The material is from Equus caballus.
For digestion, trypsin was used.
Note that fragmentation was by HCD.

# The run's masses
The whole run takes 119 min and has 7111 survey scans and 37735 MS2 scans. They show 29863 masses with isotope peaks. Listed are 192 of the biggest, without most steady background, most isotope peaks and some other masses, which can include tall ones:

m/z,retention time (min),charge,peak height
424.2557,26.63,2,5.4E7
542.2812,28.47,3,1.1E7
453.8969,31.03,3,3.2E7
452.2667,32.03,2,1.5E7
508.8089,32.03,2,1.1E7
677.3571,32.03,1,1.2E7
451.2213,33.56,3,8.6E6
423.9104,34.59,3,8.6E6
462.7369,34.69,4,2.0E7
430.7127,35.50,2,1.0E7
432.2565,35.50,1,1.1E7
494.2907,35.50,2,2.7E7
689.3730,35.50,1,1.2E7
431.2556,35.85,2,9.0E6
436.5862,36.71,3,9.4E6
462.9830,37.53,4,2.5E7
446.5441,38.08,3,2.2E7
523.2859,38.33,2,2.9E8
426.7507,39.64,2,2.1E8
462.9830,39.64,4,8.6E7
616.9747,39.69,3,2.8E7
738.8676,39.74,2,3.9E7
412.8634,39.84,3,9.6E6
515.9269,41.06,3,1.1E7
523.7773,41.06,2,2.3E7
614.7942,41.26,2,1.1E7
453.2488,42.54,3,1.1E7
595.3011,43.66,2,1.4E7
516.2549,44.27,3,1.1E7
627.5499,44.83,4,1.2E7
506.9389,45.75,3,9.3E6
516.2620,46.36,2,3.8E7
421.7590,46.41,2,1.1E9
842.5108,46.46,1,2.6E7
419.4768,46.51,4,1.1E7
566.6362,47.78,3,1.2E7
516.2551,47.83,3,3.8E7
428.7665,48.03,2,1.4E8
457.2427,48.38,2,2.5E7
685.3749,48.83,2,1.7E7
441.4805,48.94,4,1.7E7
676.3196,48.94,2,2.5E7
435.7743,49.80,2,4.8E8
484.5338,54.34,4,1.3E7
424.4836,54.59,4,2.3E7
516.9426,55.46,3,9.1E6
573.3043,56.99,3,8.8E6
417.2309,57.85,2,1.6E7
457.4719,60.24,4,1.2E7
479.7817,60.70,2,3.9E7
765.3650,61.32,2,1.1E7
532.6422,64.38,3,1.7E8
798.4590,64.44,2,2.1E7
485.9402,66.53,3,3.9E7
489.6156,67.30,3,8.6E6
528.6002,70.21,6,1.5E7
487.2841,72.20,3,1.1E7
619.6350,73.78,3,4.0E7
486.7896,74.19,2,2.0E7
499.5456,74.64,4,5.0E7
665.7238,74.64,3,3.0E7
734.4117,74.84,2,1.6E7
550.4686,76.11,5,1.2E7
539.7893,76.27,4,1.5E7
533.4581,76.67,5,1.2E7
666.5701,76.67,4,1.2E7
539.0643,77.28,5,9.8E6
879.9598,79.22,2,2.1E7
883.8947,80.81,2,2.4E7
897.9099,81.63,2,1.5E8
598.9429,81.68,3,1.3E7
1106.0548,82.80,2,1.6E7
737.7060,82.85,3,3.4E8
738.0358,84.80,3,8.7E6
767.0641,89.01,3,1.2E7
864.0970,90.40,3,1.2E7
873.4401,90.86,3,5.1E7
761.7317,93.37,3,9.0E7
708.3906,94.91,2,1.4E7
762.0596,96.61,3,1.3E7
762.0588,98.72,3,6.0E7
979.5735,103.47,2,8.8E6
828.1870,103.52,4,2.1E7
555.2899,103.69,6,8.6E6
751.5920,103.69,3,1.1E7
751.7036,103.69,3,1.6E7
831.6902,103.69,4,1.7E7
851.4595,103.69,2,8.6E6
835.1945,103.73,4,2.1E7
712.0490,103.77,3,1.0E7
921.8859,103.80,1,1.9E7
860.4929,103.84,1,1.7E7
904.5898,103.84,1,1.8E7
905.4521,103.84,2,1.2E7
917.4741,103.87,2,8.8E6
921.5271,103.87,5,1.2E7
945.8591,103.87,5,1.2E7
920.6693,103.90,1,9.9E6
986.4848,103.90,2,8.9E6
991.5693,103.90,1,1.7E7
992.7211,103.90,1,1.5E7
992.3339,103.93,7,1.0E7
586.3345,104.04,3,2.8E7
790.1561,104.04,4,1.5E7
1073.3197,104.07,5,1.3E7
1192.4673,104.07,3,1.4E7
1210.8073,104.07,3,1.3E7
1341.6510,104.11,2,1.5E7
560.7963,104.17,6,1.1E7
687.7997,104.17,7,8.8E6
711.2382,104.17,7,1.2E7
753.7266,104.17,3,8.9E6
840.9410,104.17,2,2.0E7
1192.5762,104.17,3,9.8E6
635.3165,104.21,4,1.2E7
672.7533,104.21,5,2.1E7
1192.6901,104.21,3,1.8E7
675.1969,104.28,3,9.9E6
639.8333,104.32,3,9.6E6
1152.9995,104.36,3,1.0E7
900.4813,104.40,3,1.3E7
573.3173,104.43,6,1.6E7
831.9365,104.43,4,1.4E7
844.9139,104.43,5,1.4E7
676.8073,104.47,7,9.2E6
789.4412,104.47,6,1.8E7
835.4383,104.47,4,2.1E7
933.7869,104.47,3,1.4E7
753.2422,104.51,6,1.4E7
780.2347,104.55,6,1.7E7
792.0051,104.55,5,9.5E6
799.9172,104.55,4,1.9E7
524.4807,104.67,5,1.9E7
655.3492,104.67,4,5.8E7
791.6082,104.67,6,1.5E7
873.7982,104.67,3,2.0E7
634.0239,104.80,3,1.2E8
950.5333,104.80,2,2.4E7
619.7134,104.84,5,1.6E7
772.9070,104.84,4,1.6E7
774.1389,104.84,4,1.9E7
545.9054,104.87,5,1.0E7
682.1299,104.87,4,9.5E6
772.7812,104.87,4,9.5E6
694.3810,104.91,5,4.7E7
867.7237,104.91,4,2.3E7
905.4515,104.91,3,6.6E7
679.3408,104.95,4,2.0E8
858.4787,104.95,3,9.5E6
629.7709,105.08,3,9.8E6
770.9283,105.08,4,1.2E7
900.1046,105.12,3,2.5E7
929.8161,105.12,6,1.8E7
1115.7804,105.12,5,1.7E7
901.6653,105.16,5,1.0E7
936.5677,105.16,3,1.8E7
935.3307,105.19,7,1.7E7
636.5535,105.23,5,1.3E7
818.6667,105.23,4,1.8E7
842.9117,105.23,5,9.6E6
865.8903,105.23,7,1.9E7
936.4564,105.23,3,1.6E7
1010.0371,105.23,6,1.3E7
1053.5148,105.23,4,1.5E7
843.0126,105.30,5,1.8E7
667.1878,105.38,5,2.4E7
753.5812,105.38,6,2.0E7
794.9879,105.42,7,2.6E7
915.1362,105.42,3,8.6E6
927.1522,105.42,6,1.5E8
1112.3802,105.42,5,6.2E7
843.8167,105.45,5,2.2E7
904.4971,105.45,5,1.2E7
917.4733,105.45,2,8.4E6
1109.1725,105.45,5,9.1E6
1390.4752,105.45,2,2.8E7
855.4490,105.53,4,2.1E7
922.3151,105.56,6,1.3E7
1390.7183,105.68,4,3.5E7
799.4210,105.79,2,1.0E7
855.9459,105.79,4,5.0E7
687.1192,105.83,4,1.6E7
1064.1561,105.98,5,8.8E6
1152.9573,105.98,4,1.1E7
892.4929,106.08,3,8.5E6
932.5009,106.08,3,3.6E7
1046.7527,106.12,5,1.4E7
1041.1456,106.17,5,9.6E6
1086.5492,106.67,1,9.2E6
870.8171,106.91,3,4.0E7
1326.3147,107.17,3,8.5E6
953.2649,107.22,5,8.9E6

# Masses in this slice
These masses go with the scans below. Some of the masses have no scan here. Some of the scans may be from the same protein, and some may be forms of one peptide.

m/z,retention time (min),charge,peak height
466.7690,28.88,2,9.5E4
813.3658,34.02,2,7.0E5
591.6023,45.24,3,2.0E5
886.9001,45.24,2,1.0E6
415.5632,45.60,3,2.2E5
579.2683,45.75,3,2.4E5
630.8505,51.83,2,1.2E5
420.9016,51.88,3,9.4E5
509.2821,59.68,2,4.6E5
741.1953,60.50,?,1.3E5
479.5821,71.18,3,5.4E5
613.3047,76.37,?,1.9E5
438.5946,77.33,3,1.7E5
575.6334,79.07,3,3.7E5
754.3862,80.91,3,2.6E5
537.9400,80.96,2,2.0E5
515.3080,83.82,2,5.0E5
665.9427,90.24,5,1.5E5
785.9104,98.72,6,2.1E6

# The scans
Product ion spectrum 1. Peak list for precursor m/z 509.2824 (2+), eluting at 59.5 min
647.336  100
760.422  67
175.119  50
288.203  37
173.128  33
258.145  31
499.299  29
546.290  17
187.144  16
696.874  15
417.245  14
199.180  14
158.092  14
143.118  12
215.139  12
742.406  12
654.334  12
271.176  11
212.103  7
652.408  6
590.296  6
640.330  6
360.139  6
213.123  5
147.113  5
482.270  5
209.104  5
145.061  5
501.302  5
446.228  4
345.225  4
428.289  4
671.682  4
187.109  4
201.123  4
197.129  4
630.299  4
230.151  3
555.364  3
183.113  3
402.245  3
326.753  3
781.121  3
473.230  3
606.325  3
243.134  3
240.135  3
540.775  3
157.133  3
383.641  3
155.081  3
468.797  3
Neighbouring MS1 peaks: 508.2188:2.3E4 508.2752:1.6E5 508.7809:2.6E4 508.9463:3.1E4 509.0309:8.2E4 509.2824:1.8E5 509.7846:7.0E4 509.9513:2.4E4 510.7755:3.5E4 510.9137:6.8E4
Putative peptide: SGLLTEEIR
Posterior probability: 0.99
Lower-ranked matches: none
Identified fragments:
m/z 145.06: b2
m/z 158.09: y1-NH3
m/z 175.12: y1
m/z 187.14: internal-LT-CO
m/z 197.13: internal-LT-H2O
m/z 215.14: internal-LT
m/z 230.15: a3
m/z 240.14: b3-H2O
m/z 243.13: internal-EI
m/z 258.15: b3
m/z 271.18: y2-NH3
m/z 288.20: y2
m/z 360.14: internal-TEE
m/z 417.25: y3
m/z 546.29: y4
m/z 647.34: y5
m/z 742.41: y6-H2O
m/z 760.42: y6

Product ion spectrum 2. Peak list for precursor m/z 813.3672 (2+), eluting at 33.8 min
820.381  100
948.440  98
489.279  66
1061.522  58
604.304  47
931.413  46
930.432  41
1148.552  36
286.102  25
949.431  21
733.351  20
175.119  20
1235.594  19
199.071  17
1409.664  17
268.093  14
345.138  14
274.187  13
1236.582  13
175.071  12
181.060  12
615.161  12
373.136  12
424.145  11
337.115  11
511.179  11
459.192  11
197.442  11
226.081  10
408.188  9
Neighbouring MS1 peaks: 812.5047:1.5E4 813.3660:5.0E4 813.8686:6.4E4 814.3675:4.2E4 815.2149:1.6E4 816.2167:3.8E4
Putative peptide: ESSSSSLQSEDSQVR
Posterior probability: 0.99
Lower-ranked matches: none
Identified fragments:
m/z 175.07: internal-SS
m/z 175.12: y1
m/z 199.07: b2-H2O
m/z 274.19: y2
m/z 286.10: b3-H2O
m/z 345.14: internal-QSE
m/z 373.14: b4-H2O
m/z 489.28: y4
m/z 604.30: y5
m/z 733.35: y6
m/z 820.38: y7
m/z 930.43: y8-H2O
m/z 931.41: y8-NH3
m/z 948.44: y8
m/z 1061.52: y9
m/z 1148.55: y10
m/z 1235.59: y11
m/z 1409.66: y13

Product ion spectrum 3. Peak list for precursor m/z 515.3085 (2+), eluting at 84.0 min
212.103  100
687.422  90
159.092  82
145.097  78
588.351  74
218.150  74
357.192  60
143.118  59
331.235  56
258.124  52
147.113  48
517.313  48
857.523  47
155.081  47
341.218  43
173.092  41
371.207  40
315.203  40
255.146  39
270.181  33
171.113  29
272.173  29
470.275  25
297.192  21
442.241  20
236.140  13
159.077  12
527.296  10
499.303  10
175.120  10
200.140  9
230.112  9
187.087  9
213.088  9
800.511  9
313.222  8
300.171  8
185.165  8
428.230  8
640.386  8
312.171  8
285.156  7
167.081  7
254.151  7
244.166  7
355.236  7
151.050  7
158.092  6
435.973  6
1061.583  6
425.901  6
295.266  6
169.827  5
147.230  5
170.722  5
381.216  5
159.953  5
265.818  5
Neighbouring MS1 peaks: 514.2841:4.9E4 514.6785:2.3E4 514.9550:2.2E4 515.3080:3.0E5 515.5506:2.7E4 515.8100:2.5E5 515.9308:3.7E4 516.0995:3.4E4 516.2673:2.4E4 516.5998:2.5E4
Putative peptide: ATGIVAWLAK
Posterior probability: 0.99
Lower-ranked matches: none
Identified fragments:
m/z 143.12: internal-GI-CO
m/z 145.10: a2
m/z 147.11: y1
m/z 155.08: b2-H2O
m/z 159.08: internal-TG
m/z 159.09: immonium W
m/z 171.11: internal-GI
m/z 173.09: b2
m/z 200.14: y2-H2O
m/z 212.10: b3-H2O
m/z 218.15: y2
m/z 230.11: b3
m/z 258.12: internal-AW
m/z 270.18: internal-GIV
m/z 300.17: internal-WL
m/z 313.22: y3-H2O
m/z 331.24: y3
m/z 341.22: internal-GIVA
m/z 357.19: internal-VAW
m/z 371.21: internal-AWL
m/z 470.28: internal-IVAW
m/z 499.30: y4-H2O
m/z 517.31: y4
m/z 588.35: y5
m/z 687.42: y6
m/z 800.51: y7
m/z 857.52: y8

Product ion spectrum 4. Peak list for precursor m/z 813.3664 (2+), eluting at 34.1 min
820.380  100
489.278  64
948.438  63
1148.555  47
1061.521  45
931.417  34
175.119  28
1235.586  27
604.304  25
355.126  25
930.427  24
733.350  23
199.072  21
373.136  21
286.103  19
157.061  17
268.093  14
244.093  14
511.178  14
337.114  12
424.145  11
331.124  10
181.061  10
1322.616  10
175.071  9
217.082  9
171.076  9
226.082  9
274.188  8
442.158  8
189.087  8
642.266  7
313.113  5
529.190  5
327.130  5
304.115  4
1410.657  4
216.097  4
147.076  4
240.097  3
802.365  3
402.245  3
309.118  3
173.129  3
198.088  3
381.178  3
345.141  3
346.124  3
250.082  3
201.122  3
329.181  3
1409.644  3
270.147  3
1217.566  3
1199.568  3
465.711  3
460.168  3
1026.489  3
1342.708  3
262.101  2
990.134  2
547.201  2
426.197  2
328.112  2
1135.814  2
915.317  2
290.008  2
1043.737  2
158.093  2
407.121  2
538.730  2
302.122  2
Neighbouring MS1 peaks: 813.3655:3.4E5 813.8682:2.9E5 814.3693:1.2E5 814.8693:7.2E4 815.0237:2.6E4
Same precursor as scan 2 and at about the same time. Recurring here: scan 2's y5, y6, y7, y8, y9, y10, y11 and y13.
Putative peptide: ESSSSSLQSEDSQVR
Posterior probability: 0.99
Lower-ranked matches: none
Identified fragments:
m/z 147.08: internal-SS-CO
m/z 157.06: internal-SS-H2O
m/z 158.09: y1-NH3
m/z 173.13: internal-SL-CO
m/z 175.07: internal-SS
m/z 175.12: y1
m/z 189.09: a2
m/z 198.09: internal-QS-H2O
m/z 199.07: b2-H2O
m/z 201.12: internal-SL
m/z 216.10: internal-QS
m/z 217.08: b2
m/z 244.09: internal-SSS-H2O
m/z 262.10: internal-SSS
m/z 274.19: y2
m/z 286.10: b3-H2O
m/z 304.12: b3
m/z 313.11: internal-DSQ-H2O
m/z 327.13: internal-QSE-H2O
m/z 329.18: internal-SLQ
m/z 331.12: internal-DSQ
m/z 345.14: internal-QSE
m/z 373.14: b4-H2O
m/z 402.25: y3
m/z 460.17: b5-H2O
m/z 489.28: y4
m/z 547.20: b6-H2O
m/z 604.30: y5
m/z 733.35: y6
m/z 802.37: y7-H2O
m/z 820.38: y7
m/z 930.43: y8-H2O
m/z 931.42: y8-NH3
m/z 948.44: y8
m/z 1061.52: y9
m/z 1148.56: y10
m/z 1217.57: y11-H2O
m/z 1235.59: y11
m/z 1322.62: y12
m/z 1409.64: y13
m/z 1410.66: y13 M+1

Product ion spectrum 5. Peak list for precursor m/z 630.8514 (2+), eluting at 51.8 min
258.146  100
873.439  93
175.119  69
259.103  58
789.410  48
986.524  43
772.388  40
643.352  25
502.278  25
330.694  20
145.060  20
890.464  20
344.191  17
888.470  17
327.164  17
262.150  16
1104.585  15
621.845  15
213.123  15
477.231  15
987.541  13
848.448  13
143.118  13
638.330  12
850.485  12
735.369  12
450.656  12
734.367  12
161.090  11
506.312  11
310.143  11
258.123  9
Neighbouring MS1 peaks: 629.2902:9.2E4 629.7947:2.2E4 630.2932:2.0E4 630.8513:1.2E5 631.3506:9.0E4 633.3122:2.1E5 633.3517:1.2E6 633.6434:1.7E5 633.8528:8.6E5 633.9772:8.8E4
Compared with scan 1, the neutral mass is about 243.14 Da heavier. The peaks in common include that scan's b2, b3 and y1. Shifted by that mass: scan 1's y4 to 789.41 (y6 here), y5 to 890.46 (y7 here).
Putative peptide: SGLLTEEIRSR
Posterior probability: 0.99
Lower-ranked matches: none
Identified fragments:
m/z 145.06: b2
m/z 175.12: y1
m/z 258.15: b3
m/z 262.15: y2
m/z 330.69: y5 2+
m/z 502.28: y8 2+
m/z 621.85: precursor-H2O 2+
m/z 643.35: y5-NH3
m/z 772.39: y6-NH3
m/z 789.41: y6
m/z 873.44: y7-NH3
m/z 890.46: y7
m/z 986.52: y8-NH3

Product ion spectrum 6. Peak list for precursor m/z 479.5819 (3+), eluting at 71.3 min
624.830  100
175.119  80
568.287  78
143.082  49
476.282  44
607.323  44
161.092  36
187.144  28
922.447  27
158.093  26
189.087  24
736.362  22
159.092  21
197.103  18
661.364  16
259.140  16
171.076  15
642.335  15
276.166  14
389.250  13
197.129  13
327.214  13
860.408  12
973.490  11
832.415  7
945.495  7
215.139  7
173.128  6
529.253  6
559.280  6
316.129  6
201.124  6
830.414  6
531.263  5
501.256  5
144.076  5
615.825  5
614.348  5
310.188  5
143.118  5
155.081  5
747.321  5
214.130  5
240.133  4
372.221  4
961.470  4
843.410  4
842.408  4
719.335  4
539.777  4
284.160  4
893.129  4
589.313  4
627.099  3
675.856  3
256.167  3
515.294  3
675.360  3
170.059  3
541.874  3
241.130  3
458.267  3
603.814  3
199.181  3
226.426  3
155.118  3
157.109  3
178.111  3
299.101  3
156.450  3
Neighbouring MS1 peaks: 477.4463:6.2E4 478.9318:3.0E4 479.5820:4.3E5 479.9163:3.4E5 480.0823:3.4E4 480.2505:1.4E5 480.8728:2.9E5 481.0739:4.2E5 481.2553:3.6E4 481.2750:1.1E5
Putative peptide: STLGRWEMSLTR
Posterior probability: 0.99
Lower-ranked matches: none
Identified fragments:
m/z 157.11: y1-H2O
m/z 158.09: y1-NH3
m/z 159.09: immonium W
m/z 161.09: a2
m/z 171.08: b2-H2O
m/z 173.13: internal-SL-CO
m/z 175.12: y1
m/z 187.14: internal-TL-CO
m/z 189.09: b2
m/z 197.13: internal-TL-H2O
m/z 201.12: internal-SL
m/z 214.13: internal-GR
m/z 215.14: internal-TL
m/z 259.14: y2-NH3
m/z 276.17: y2
m/z 284.16: b3-H2O
m/z 316.13: internal-WE
m/z 327.21: internal-LGR
m/z 372.22: y3-NH3
m/z 389.25: y3
m/z 458.27: y4-H2O
m/z 476.28: y4
m/z 515.29: b5
m/z 529.25: internal-GRWE
m/z 531.26: y8-NH3 2+
m/z 539.78: y8 2+
m/z 559.28: y9-H2O 2+
m/z 568.29: y9 2+
m/z 589.31: y5-H2O
m/z 607.32: y5
m/z 615.83: y10-H2O 2+
m/z 624.83: y10 2+
m/z 675.36: y11 2+
m/z 675.86: y11 2+ M+1
m/z 719.34: y6-NH3
m/z 736.36: y6
m/z 830.41: b7
m/z 922.45: y7

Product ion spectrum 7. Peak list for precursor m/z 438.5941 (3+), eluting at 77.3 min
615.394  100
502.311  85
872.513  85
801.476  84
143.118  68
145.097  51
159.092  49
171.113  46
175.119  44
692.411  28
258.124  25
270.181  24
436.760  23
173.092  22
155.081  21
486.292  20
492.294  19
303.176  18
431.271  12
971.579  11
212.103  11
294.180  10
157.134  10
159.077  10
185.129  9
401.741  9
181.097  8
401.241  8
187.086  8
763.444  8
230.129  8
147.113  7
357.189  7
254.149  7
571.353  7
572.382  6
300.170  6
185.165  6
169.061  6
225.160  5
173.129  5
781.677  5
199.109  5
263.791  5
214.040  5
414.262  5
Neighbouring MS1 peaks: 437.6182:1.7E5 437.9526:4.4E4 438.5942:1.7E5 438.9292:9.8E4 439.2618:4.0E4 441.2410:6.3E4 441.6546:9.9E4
Relative to scan 3, the neutral mass is about 284.16 Da heavier. The peaks in common include that scan's b2. Shifted by that mass: scan 3's y1 to 431.27 (y3 here), y2 to 502.31 (y4 here), y3 to 615.39 (y5 here), y4 to 801.48 (y6 here), y5 to 872.51 (y7 here).
Putative peptide: ATGIVAWLAKQR
Posterior probability: 0.99
Lower-ranked matches: none
Identified fragments:
m/z 143.12: internal-GI-CO
m/z 145.10: a2
m/z 155.08: b2-H2O
m/z 157.13: internal-LA-CO
m/z 159.08: internal-TG
m/z 159.09: immonium W
m/z 171.11: internal-GI
m/z 173.09: b2
m/z 175.12: y1
m/z 185.13: internal-LA
m/z 212.10: b3-H2O
m/z 230.13: internal-AW-CO
m/z 258.12: internal-AW
m/z 270.18: internal-GIV
m/z 300.17: internal-WL
m/z 303.18: y2
m/z 401.24: y6 2+
m/z 431.27: y3
m/z 436.76: y7 2+
m/z 486.29: y8 2+
m/z 502.31: y4
m/z 571.35: y10 2+
m/z 615.39: y5
m/z 801.48: y6
m/z 872.51: y7
m/z 971.58: y8

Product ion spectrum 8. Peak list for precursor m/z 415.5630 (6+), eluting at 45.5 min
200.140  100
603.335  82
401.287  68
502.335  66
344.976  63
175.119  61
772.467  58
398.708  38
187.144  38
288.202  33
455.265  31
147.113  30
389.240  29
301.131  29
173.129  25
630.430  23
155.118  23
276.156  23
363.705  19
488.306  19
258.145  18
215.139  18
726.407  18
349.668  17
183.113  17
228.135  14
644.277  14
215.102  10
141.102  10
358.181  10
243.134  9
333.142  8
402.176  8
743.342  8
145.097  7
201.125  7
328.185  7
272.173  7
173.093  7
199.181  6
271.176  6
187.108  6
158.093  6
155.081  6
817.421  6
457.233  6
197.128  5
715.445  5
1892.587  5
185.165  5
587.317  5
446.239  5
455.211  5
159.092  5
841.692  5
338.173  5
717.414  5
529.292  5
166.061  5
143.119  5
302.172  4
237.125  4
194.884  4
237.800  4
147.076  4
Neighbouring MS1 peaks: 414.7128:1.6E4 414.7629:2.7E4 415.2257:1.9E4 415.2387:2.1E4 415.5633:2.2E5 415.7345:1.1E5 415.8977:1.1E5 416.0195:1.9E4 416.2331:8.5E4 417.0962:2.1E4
Putative peptide: not identified

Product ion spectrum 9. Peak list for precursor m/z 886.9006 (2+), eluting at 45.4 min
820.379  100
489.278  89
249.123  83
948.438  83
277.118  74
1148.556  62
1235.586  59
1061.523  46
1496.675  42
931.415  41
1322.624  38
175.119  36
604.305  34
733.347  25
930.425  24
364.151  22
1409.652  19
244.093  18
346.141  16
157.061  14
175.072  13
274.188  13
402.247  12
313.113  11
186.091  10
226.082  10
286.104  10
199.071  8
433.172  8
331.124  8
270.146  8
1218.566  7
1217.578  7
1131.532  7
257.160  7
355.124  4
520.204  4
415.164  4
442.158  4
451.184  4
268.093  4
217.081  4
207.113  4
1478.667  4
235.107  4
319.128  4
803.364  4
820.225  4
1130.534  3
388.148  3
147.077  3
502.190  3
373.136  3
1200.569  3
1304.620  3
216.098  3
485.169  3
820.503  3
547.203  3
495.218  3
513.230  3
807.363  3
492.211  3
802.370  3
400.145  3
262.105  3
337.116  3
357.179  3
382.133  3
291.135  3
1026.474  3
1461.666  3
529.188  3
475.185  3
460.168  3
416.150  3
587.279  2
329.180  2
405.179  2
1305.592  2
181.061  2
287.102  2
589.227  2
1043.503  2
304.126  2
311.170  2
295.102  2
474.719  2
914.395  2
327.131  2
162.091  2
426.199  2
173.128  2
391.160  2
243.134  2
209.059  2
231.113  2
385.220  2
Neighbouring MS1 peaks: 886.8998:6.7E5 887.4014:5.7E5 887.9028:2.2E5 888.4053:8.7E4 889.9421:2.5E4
Against scan 2, the neutral mass is about 147.07 Da heavier. The peaks in common include scan 2's y5, y6, y7, y8, y9, y10, y11 and y13.
Putative peptide: FESSSSSLQSEDSQVR
Posterior probability: 0.99
Lower-ranked matches: none
Identified fragments:
m/z 147.08: internal-SS-CO
m/z 157.06: internal-SS-H2O
m/z 175.07: internal-SS
m/z 175.12: y1
m/z 199.07: internal-ES-H2O
m/z 216.10: internal-QS
m/z 217.08: internal-ES
m/z 244.09: internal-SSS-H2O
m/z 249.12: a2
m/z 257.16: y2-NH3
m/z 262.11: internal-SSS
m/z 274.19: y2
m/z 277.12: b2
m/z 311.17: internal-SLQ-H2O
m/z 313.11: internal-DSQ-H2O
m/z 329.18: internal-SLQ
m/z 331.12: internal-DSQ
m/z 346.14: b3-H2O
m/z 364.15: b3
m/z 385.22: y3-NH3
m/z 402.25: y3
m/z 433.17: b4-H2O
m/z 451.18: b4
m/z 460.17: internal-QSED
m/z 474.72: y8 2+
m/z 489.28: y4
m/z 520.20: b5-H2O
m/z 587.28: y5-NH3
m/z 604.31: y5
m/z 733.35: y6
m/z 802.37: y7-H2O
m/z 820.38: y7
m/z 930.43: y8-H2O
m/z 931.42: y8-NH3
m/z 948.44: y8
m/z 1043.50: y9-H2O
m/z 1061.52: y9
m/z 1130.53: y10-H2O
m/z 1131.53: y10-NH3
m/z 1148.56: y10
m/z 1217.58: y11-H2O
m/z 1218.57: y11-NH3
m/z 1235.59: y11
m/z 1304.62: y12-H2O
m/z 1305.59: y12-NH3
m/z 1322.62: y12
m/z 1409.65: y13
m/z 1478.67: y14-H2O
m/z 1496.68: y14

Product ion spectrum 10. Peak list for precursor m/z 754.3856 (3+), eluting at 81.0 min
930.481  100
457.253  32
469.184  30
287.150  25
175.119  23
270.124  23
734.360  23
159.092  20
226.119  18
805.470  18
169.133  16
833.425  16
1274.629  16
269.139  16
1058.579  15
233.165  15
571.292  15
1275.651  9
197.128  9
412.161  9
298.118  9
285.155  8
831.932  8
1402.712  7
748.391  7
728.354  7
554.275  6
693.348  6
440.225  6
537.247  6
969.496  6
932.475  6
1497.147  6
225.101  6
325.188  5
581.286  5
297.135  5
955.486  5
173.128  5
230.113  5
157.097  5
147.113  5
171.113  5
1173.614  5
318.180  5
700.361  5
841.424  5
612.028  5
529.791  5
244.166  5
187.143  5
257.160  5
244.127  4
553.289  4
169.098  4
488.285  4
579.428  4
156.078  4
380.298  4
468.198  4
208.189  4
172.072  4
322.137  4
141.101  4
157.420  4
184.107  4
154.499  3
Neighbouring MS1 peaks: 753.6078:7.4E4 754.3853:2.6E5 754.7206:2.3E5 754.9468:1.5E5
Putative peptide: QWNGIFIQTDKPVYNPGQR
Posterior probability: 0.99
Lower-ranked matches: none
Identified fragments:
m/z 159.09: immonium W
m/z 169.13: internal-PV-CO
m/z 171.11: internal-GI
m/z 172.07: internal-NG
m/z 175.12: y1
m/z 197.13: internal-PV
m/z 230.11: internal-QT
m/z 285.16: internal-NGI
m/z 287.15: a2
m/z 297.14: b2-H2O
m/z 298.12: b2-NH3
m/z 318.18: internal-GIF
m/z 412.16: b3-NH3
m/z 440.23: y4-NH3
m/z 457.25: y4
m/z 468.20: b4-H2O
m/z 469.18: b4-NH3
m/z 488.29: internal-KPVY
m/z 529.79: y9 2+
m/z 554.28: y5-NH3
m/z 571.29: y5
m/z 581.29: b5-H2O
m/z 693.35: y12-NH3 2+
m/z 728.35: b6-H2O
m/z 734.36: y6
m/z 748.39: precursor-H2O 3+
m/z 831.93: y14 2+
m/z 833.43: y7
m/z 841.42: b7-H2O
m/z 930.48: y8
m/z 969.50: b8-H2O
m/z 1058.58: y9
m/z 1173.61: y10
m/z 1402.71: y12

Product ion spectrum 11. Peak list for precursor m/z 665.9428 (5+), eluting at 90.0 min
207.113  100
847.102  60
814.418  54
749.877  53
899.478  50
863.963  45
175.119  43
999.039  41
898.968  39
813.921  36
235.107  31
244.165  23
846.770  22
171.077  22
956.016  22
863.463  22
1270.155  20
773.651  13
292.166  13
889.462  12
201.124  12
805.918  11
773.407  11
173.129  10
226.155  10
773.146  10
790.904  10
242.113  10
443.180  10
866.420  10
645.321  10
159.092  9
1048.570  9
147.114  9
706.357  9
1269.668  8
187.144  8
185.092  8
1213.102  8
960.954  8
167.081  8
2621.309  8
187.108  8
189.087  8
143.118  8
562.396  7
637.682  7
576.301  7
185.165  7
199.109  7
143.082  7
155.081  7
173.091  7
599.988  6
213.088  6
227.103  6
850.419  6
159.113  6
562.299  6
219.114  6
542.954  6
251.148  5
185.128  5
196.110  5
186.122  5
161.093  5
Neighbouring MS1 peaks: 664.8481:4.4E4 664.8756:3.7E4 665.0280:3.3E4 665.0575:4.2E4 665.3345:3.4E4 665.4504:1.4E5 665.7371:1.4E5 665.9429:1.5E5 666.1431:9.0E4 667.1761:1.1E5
Putative peptide: YASTAYKPSEEVSLAVKSTENFQRTFNVR at M+3
Posterior probability: 0.90
Lower-ranked matches: none
Identified fragments:
m/z 155.08: internal-TA-H2O
m/z 159.11: internal-VS-CO
m/z 161.09: internal-ST-CO
m/z 167.08: internal-PS-H2O
m/z 171.08: internal-ST-H2O
m/z 173.09: internal-TA
m/z 173.13: internal-SL-CO
m/z 175.12: y1
m/z 185.09: internal-PS
m/z 185.13: internal-LA
m/z 187.11: internal-VS
m/z 189.09: internal-ST
m/z 201.12: internal-SL
m/z 207.11: a2
m/z 226.16: internal-KP
m/z 235.11: b2
m/z 292.17: internal-YK
m/z 443.18: internal-PSEE
m/z 542.95: y13 3+
m/z 706.36: y11 2+
m/z 749.88: y12 2+
m/z 813.92: y13 2+
m/z 814.42: y21 3+
m/z 846.77: y22 3+
m/z 847.10: y22 3+ M+1
m/z 863.46: y14 2+
m/z 863.96: y14 2+ M+1
m/z 889.46: y23 3+
m/z 898.97: y15 2+
m/z 999.04: y17 2+
m/z 1048.57: y18 2+
m/z 1269.67: y22 2+

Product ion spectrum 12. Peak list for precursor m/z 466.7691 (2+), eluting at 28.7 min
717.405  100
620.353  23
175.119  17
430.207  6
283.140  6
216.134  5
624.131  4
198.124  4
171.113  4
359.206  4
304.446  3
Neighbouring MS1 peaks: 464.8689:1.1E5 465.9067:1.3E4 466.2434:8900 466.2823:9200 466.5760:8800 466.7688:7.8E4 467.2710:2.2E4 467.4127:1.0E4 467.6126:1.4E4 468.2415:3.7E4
Putative peptide: SKPGQFIR
Posterior probability: 0.90
Lower-ranked matches: none
Identified fragments:
m/z 175.12: y1
m/z 198.12: b2-H2O
m/z 216.13: b2
m/z 283.14: internal-PGQ
m/z 359.21: y6 2+
m/z 430.21: internal-PGQF
m/z 620.35: y5
m/z 717.41: y6

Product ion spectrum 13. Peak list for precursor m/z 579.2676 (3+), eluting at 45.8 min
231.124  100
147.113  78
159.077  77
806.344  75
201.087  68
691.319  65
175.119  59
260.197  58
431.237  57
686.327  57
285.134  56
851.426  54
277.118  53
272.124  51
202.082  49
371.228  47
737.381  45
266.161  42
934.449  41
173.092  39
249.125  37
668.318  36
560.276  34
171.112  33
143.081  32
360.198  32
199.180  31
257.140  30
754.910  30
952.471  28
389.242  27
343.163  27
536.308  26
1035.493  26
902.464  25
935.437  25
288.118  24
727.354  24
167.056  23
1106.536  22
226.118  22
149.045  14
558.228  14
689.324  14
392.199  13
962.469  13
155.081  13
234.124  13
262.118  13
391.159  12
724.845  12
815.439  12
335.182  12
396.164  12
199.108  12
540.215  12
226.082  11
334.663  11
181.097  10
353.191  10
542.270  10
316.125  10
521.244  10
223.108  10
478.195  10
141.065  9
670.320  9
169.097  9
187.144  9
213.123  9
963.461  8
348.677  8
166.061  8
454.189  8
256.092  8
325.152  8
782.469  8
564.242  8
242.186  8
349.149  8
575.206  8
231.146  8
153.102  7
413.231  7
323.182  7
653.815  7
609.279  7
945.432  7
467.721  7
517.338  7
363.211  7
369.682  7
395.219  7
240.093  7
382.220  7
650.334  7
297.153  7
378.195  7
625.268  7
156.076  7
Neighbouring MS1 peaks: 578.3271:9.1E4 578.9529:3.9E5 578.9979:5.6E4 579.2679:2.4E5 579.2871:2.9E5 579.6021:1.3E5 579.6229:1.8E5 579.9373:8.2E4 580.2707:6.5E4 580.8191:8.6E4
Putative peptide: SAEAAAEATKDMEAGAGR
Posterior probability: 0.99
Lower-ranked matches: none
Identified fragments:
m/z 141.07: b2-H2O
m/z 159.08: b2
m/z 175.12: y1
m/z 272.12: internal-AEA
m/z 288.12: b3
m/z 343.16: internal-AEAA
m/z 360.20: y4
m/z 431.24: y5
m/z 467.72: y9 2+
m/z 542.27: y6-H2O
m/z 560.28: y6
m/z 609.28: y12-H2O 2+
m/z 653.82: y13 2+
m/z 689.32: y14 2+
m/z 691.32: y7
m/z 724.85: y15 2+
m/z 806.34: y8
m/z 934.45: y9
m/z 1035.49: y10
m/z 1106.54: y11
Probably mixed in: KHFEGSPTNSNFELK, charge 3, m/z 578.95; its peaks: y1 147.11, y2 260.20, b2 266.16, y3 389.24, b3 413.23, y4 536.31, b6 686.33, y6 737.38, y7 851.43, y8 952.47

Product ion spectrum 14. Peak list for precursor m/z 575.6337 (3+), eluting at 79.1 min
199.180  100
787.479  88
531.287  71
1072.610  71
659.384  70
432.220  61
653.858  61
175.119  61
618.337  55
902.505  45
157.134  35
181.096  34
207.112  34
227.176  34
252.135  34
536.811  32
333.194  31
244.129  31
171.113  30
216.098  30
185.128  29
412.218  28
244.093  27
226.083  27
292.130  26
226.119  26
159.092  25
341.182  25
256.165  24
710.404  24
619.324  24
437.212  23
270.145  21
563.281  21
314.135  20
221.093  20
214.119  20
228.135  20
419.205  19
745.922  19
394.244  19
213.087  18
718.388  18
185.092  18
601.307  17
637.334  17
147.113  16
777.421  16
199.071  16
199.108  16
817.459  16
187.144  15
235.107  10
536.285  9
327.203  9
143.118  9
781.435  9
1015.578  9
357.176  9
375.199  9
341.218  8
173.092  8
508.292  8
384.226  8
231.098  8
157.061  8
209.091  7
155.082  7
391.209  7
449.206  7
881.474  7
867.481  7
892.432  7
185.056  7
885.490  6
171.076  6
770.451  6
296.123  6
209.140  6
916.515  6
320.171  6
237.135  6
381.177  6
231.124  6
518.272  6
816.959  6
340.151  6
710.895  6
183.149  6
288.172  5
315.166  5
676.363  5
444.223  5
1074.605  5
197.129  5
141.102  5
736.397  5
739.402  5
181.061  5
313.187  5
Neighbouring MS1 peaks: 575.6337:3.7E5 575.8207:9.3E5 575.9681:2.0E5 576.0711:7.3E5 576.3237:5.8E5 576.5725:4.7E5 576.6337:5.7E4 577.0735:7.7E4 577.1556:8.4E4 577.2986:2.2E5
Putative peptide: EAVHVTVPDTITEWK
Posterior probability: 0.90
Lower-ranked matches: none
Identified fragments:
m/z 147.11: y1
m/z 159.09: immonium W
m/z 173.09: a2
m/z 333.19: y2
m/z 419.21: b4-H2O
m/z 437.21: b4
m/z 444.22: y3-H2O
m/z 518.27: b5-H2O
m/z 536.29: b5
m/z 563.28: y4
m/z 619.32: b6-H2O
m/z 637.33: b6
m/z 676.36: y5
m/z 718.39: b7-H2O
m/z 736.40: b7
m/z 777.42: y6
m/z 892.43: y7
Probably mixed in: IINEPTAAAIAYGLDKKVGAER, charge 4, m/z 575.82; its peaks: y1 175.12, b2 227.18, b3 341.22, y3 375.20, y4 432.22, y5 531.29, y6 659.38, b7 739.40, y7 787.48, b9 881.47, y8 902.51, y10 1072.61

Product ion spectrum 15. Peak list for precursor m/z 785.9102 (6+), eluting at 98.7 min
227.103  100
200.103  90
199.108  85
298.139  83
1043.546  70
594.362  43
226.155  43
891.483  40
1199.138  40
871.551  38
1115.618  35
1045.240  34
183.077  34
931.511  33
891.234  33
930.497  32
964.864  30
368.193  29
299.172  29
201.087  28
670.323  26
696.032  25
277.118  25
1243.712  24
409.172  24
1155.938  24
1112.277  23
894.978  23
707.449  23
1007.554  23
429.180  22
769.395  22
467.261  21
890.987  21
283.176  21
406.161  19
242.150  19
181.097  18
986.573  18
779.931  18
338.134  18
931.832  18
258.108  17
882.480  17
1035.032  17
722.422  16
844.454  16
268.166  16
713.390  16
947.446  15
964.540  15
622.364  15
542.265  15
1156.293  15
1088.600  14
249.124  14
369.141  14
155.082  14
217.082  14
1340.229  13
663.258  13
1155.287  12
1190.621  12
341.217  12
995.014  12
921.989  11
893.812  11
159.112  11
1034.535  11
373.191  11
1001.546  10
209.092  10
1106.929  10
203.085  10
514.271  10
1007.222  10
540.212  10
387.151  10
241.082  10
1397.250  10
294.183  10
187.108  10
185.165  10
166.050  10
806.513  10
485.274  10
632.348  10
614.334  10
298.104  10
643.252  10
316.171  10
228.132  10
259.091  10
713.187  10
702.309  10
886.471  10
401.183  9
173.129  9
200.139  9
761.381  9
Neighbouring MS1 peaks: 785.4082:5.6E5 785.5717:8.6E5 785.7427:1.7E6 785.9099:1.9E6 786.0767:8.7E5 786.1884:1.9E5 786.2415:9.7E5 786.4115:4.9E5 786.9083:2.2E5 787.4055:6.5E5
Putative peptide: not identified

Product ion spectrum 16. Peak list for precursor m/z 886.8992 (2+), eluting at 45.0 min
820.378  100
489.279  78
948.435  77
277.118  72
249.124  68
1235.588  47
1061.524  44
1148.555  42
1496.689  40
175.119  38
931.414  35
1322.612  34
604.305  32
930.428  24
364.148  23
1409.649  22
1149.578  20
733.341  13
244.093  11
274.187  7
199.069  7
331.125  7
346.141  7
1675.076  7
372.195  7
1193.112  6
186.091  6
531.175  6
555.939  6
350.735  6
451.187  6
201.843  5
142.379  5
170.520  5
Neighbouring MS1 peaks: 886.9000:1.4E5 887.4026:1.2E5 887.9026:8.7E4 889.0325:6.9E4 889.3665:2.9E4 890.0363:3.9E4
Same precursor as scan 9 and at about the same time. Shared peaks include that scan's y7, y8, y9, y10, y11, y12, y13 and y14.
Putative peptide: FESSSSSLQSEDSQVR
Posterior probability: 0.99
Lower-ranked matches: none
Identified fragments:
m/z 175.12: y1
m/z 249.12: a2
m/z 274.19: y2
m/z 277.12: b2
m/z 331.13: internal-DSQ
m/z 346.14: b3-H2O
m/z 364.15: b3
m/z 451.19: b4
m/z 489.28: y4
m/z 604.31: y5
m/z 733.34: y6
m/z 820.38: y7
m/z 930.43: y8-H2O
m/z 931.41: y8-NH3
m/z 948.44: y8
m/z 1061.52: y9
m/z 1148.56: y10
m/z 1235.59: y11
m/z 1322.61: y12
m/z 1409.65: y13
m/z 1496.69: y14

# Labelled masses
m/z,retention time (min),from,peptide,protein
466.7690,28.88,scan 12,SKPGQFIR,NHERF1
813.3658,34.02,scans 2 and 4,ESSSSSLQSEDSQVR,A2ML1
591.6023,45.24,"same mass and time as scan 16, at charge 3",FESSSSSLQSEDSQVR,A2ML1
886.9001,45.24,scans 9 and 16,FESSSSSLQSEDSQVR,A2ML1
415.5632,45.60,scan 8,unknown,-
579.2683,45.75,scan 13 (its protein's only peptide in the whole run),SAEAAAEATKDMEAGAGR,TKFC (rests on one peptide)
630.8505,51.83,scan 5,SGLLTEEIRSR,A2ML1
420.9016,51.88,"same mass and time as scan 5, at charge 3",SGLLTEEIRSR,A2ML1
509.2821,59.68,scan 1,SGLLTEEIR,A2ML1
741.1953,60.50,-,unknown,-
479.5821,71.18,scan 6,STLGRWEMSLTR,SERPINA6
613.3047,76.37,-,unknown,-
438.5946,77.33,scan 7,ATGIVAWLAKQR,A2ML1
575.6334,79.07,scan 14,EAVHVTVPDTITEWK,A2ML1
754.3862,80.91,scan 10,QWNGIFIQTDKPVYNPGQR,A2ML1
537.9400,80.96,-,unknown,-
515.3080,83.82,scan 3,ATGIVAWLAK,A2ML1
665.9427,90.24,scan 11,YASTAYKPSEEVSLAVKSTENFQRTFNVR at M+3,A2ML1
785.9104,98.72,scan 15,unknown,-

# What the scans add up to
- Scans 1, 2, 3, 4, 5, 7, 9, 10, 11, 14 and 16: 9 peptides of Alpha-2-macroglobulin like 1 (A2ML1, F6YA47). These scans cover residues 119-137, 718-733, 753-767, 994-1004, 1221-1232 and 1254-1282 of its 1459 residues.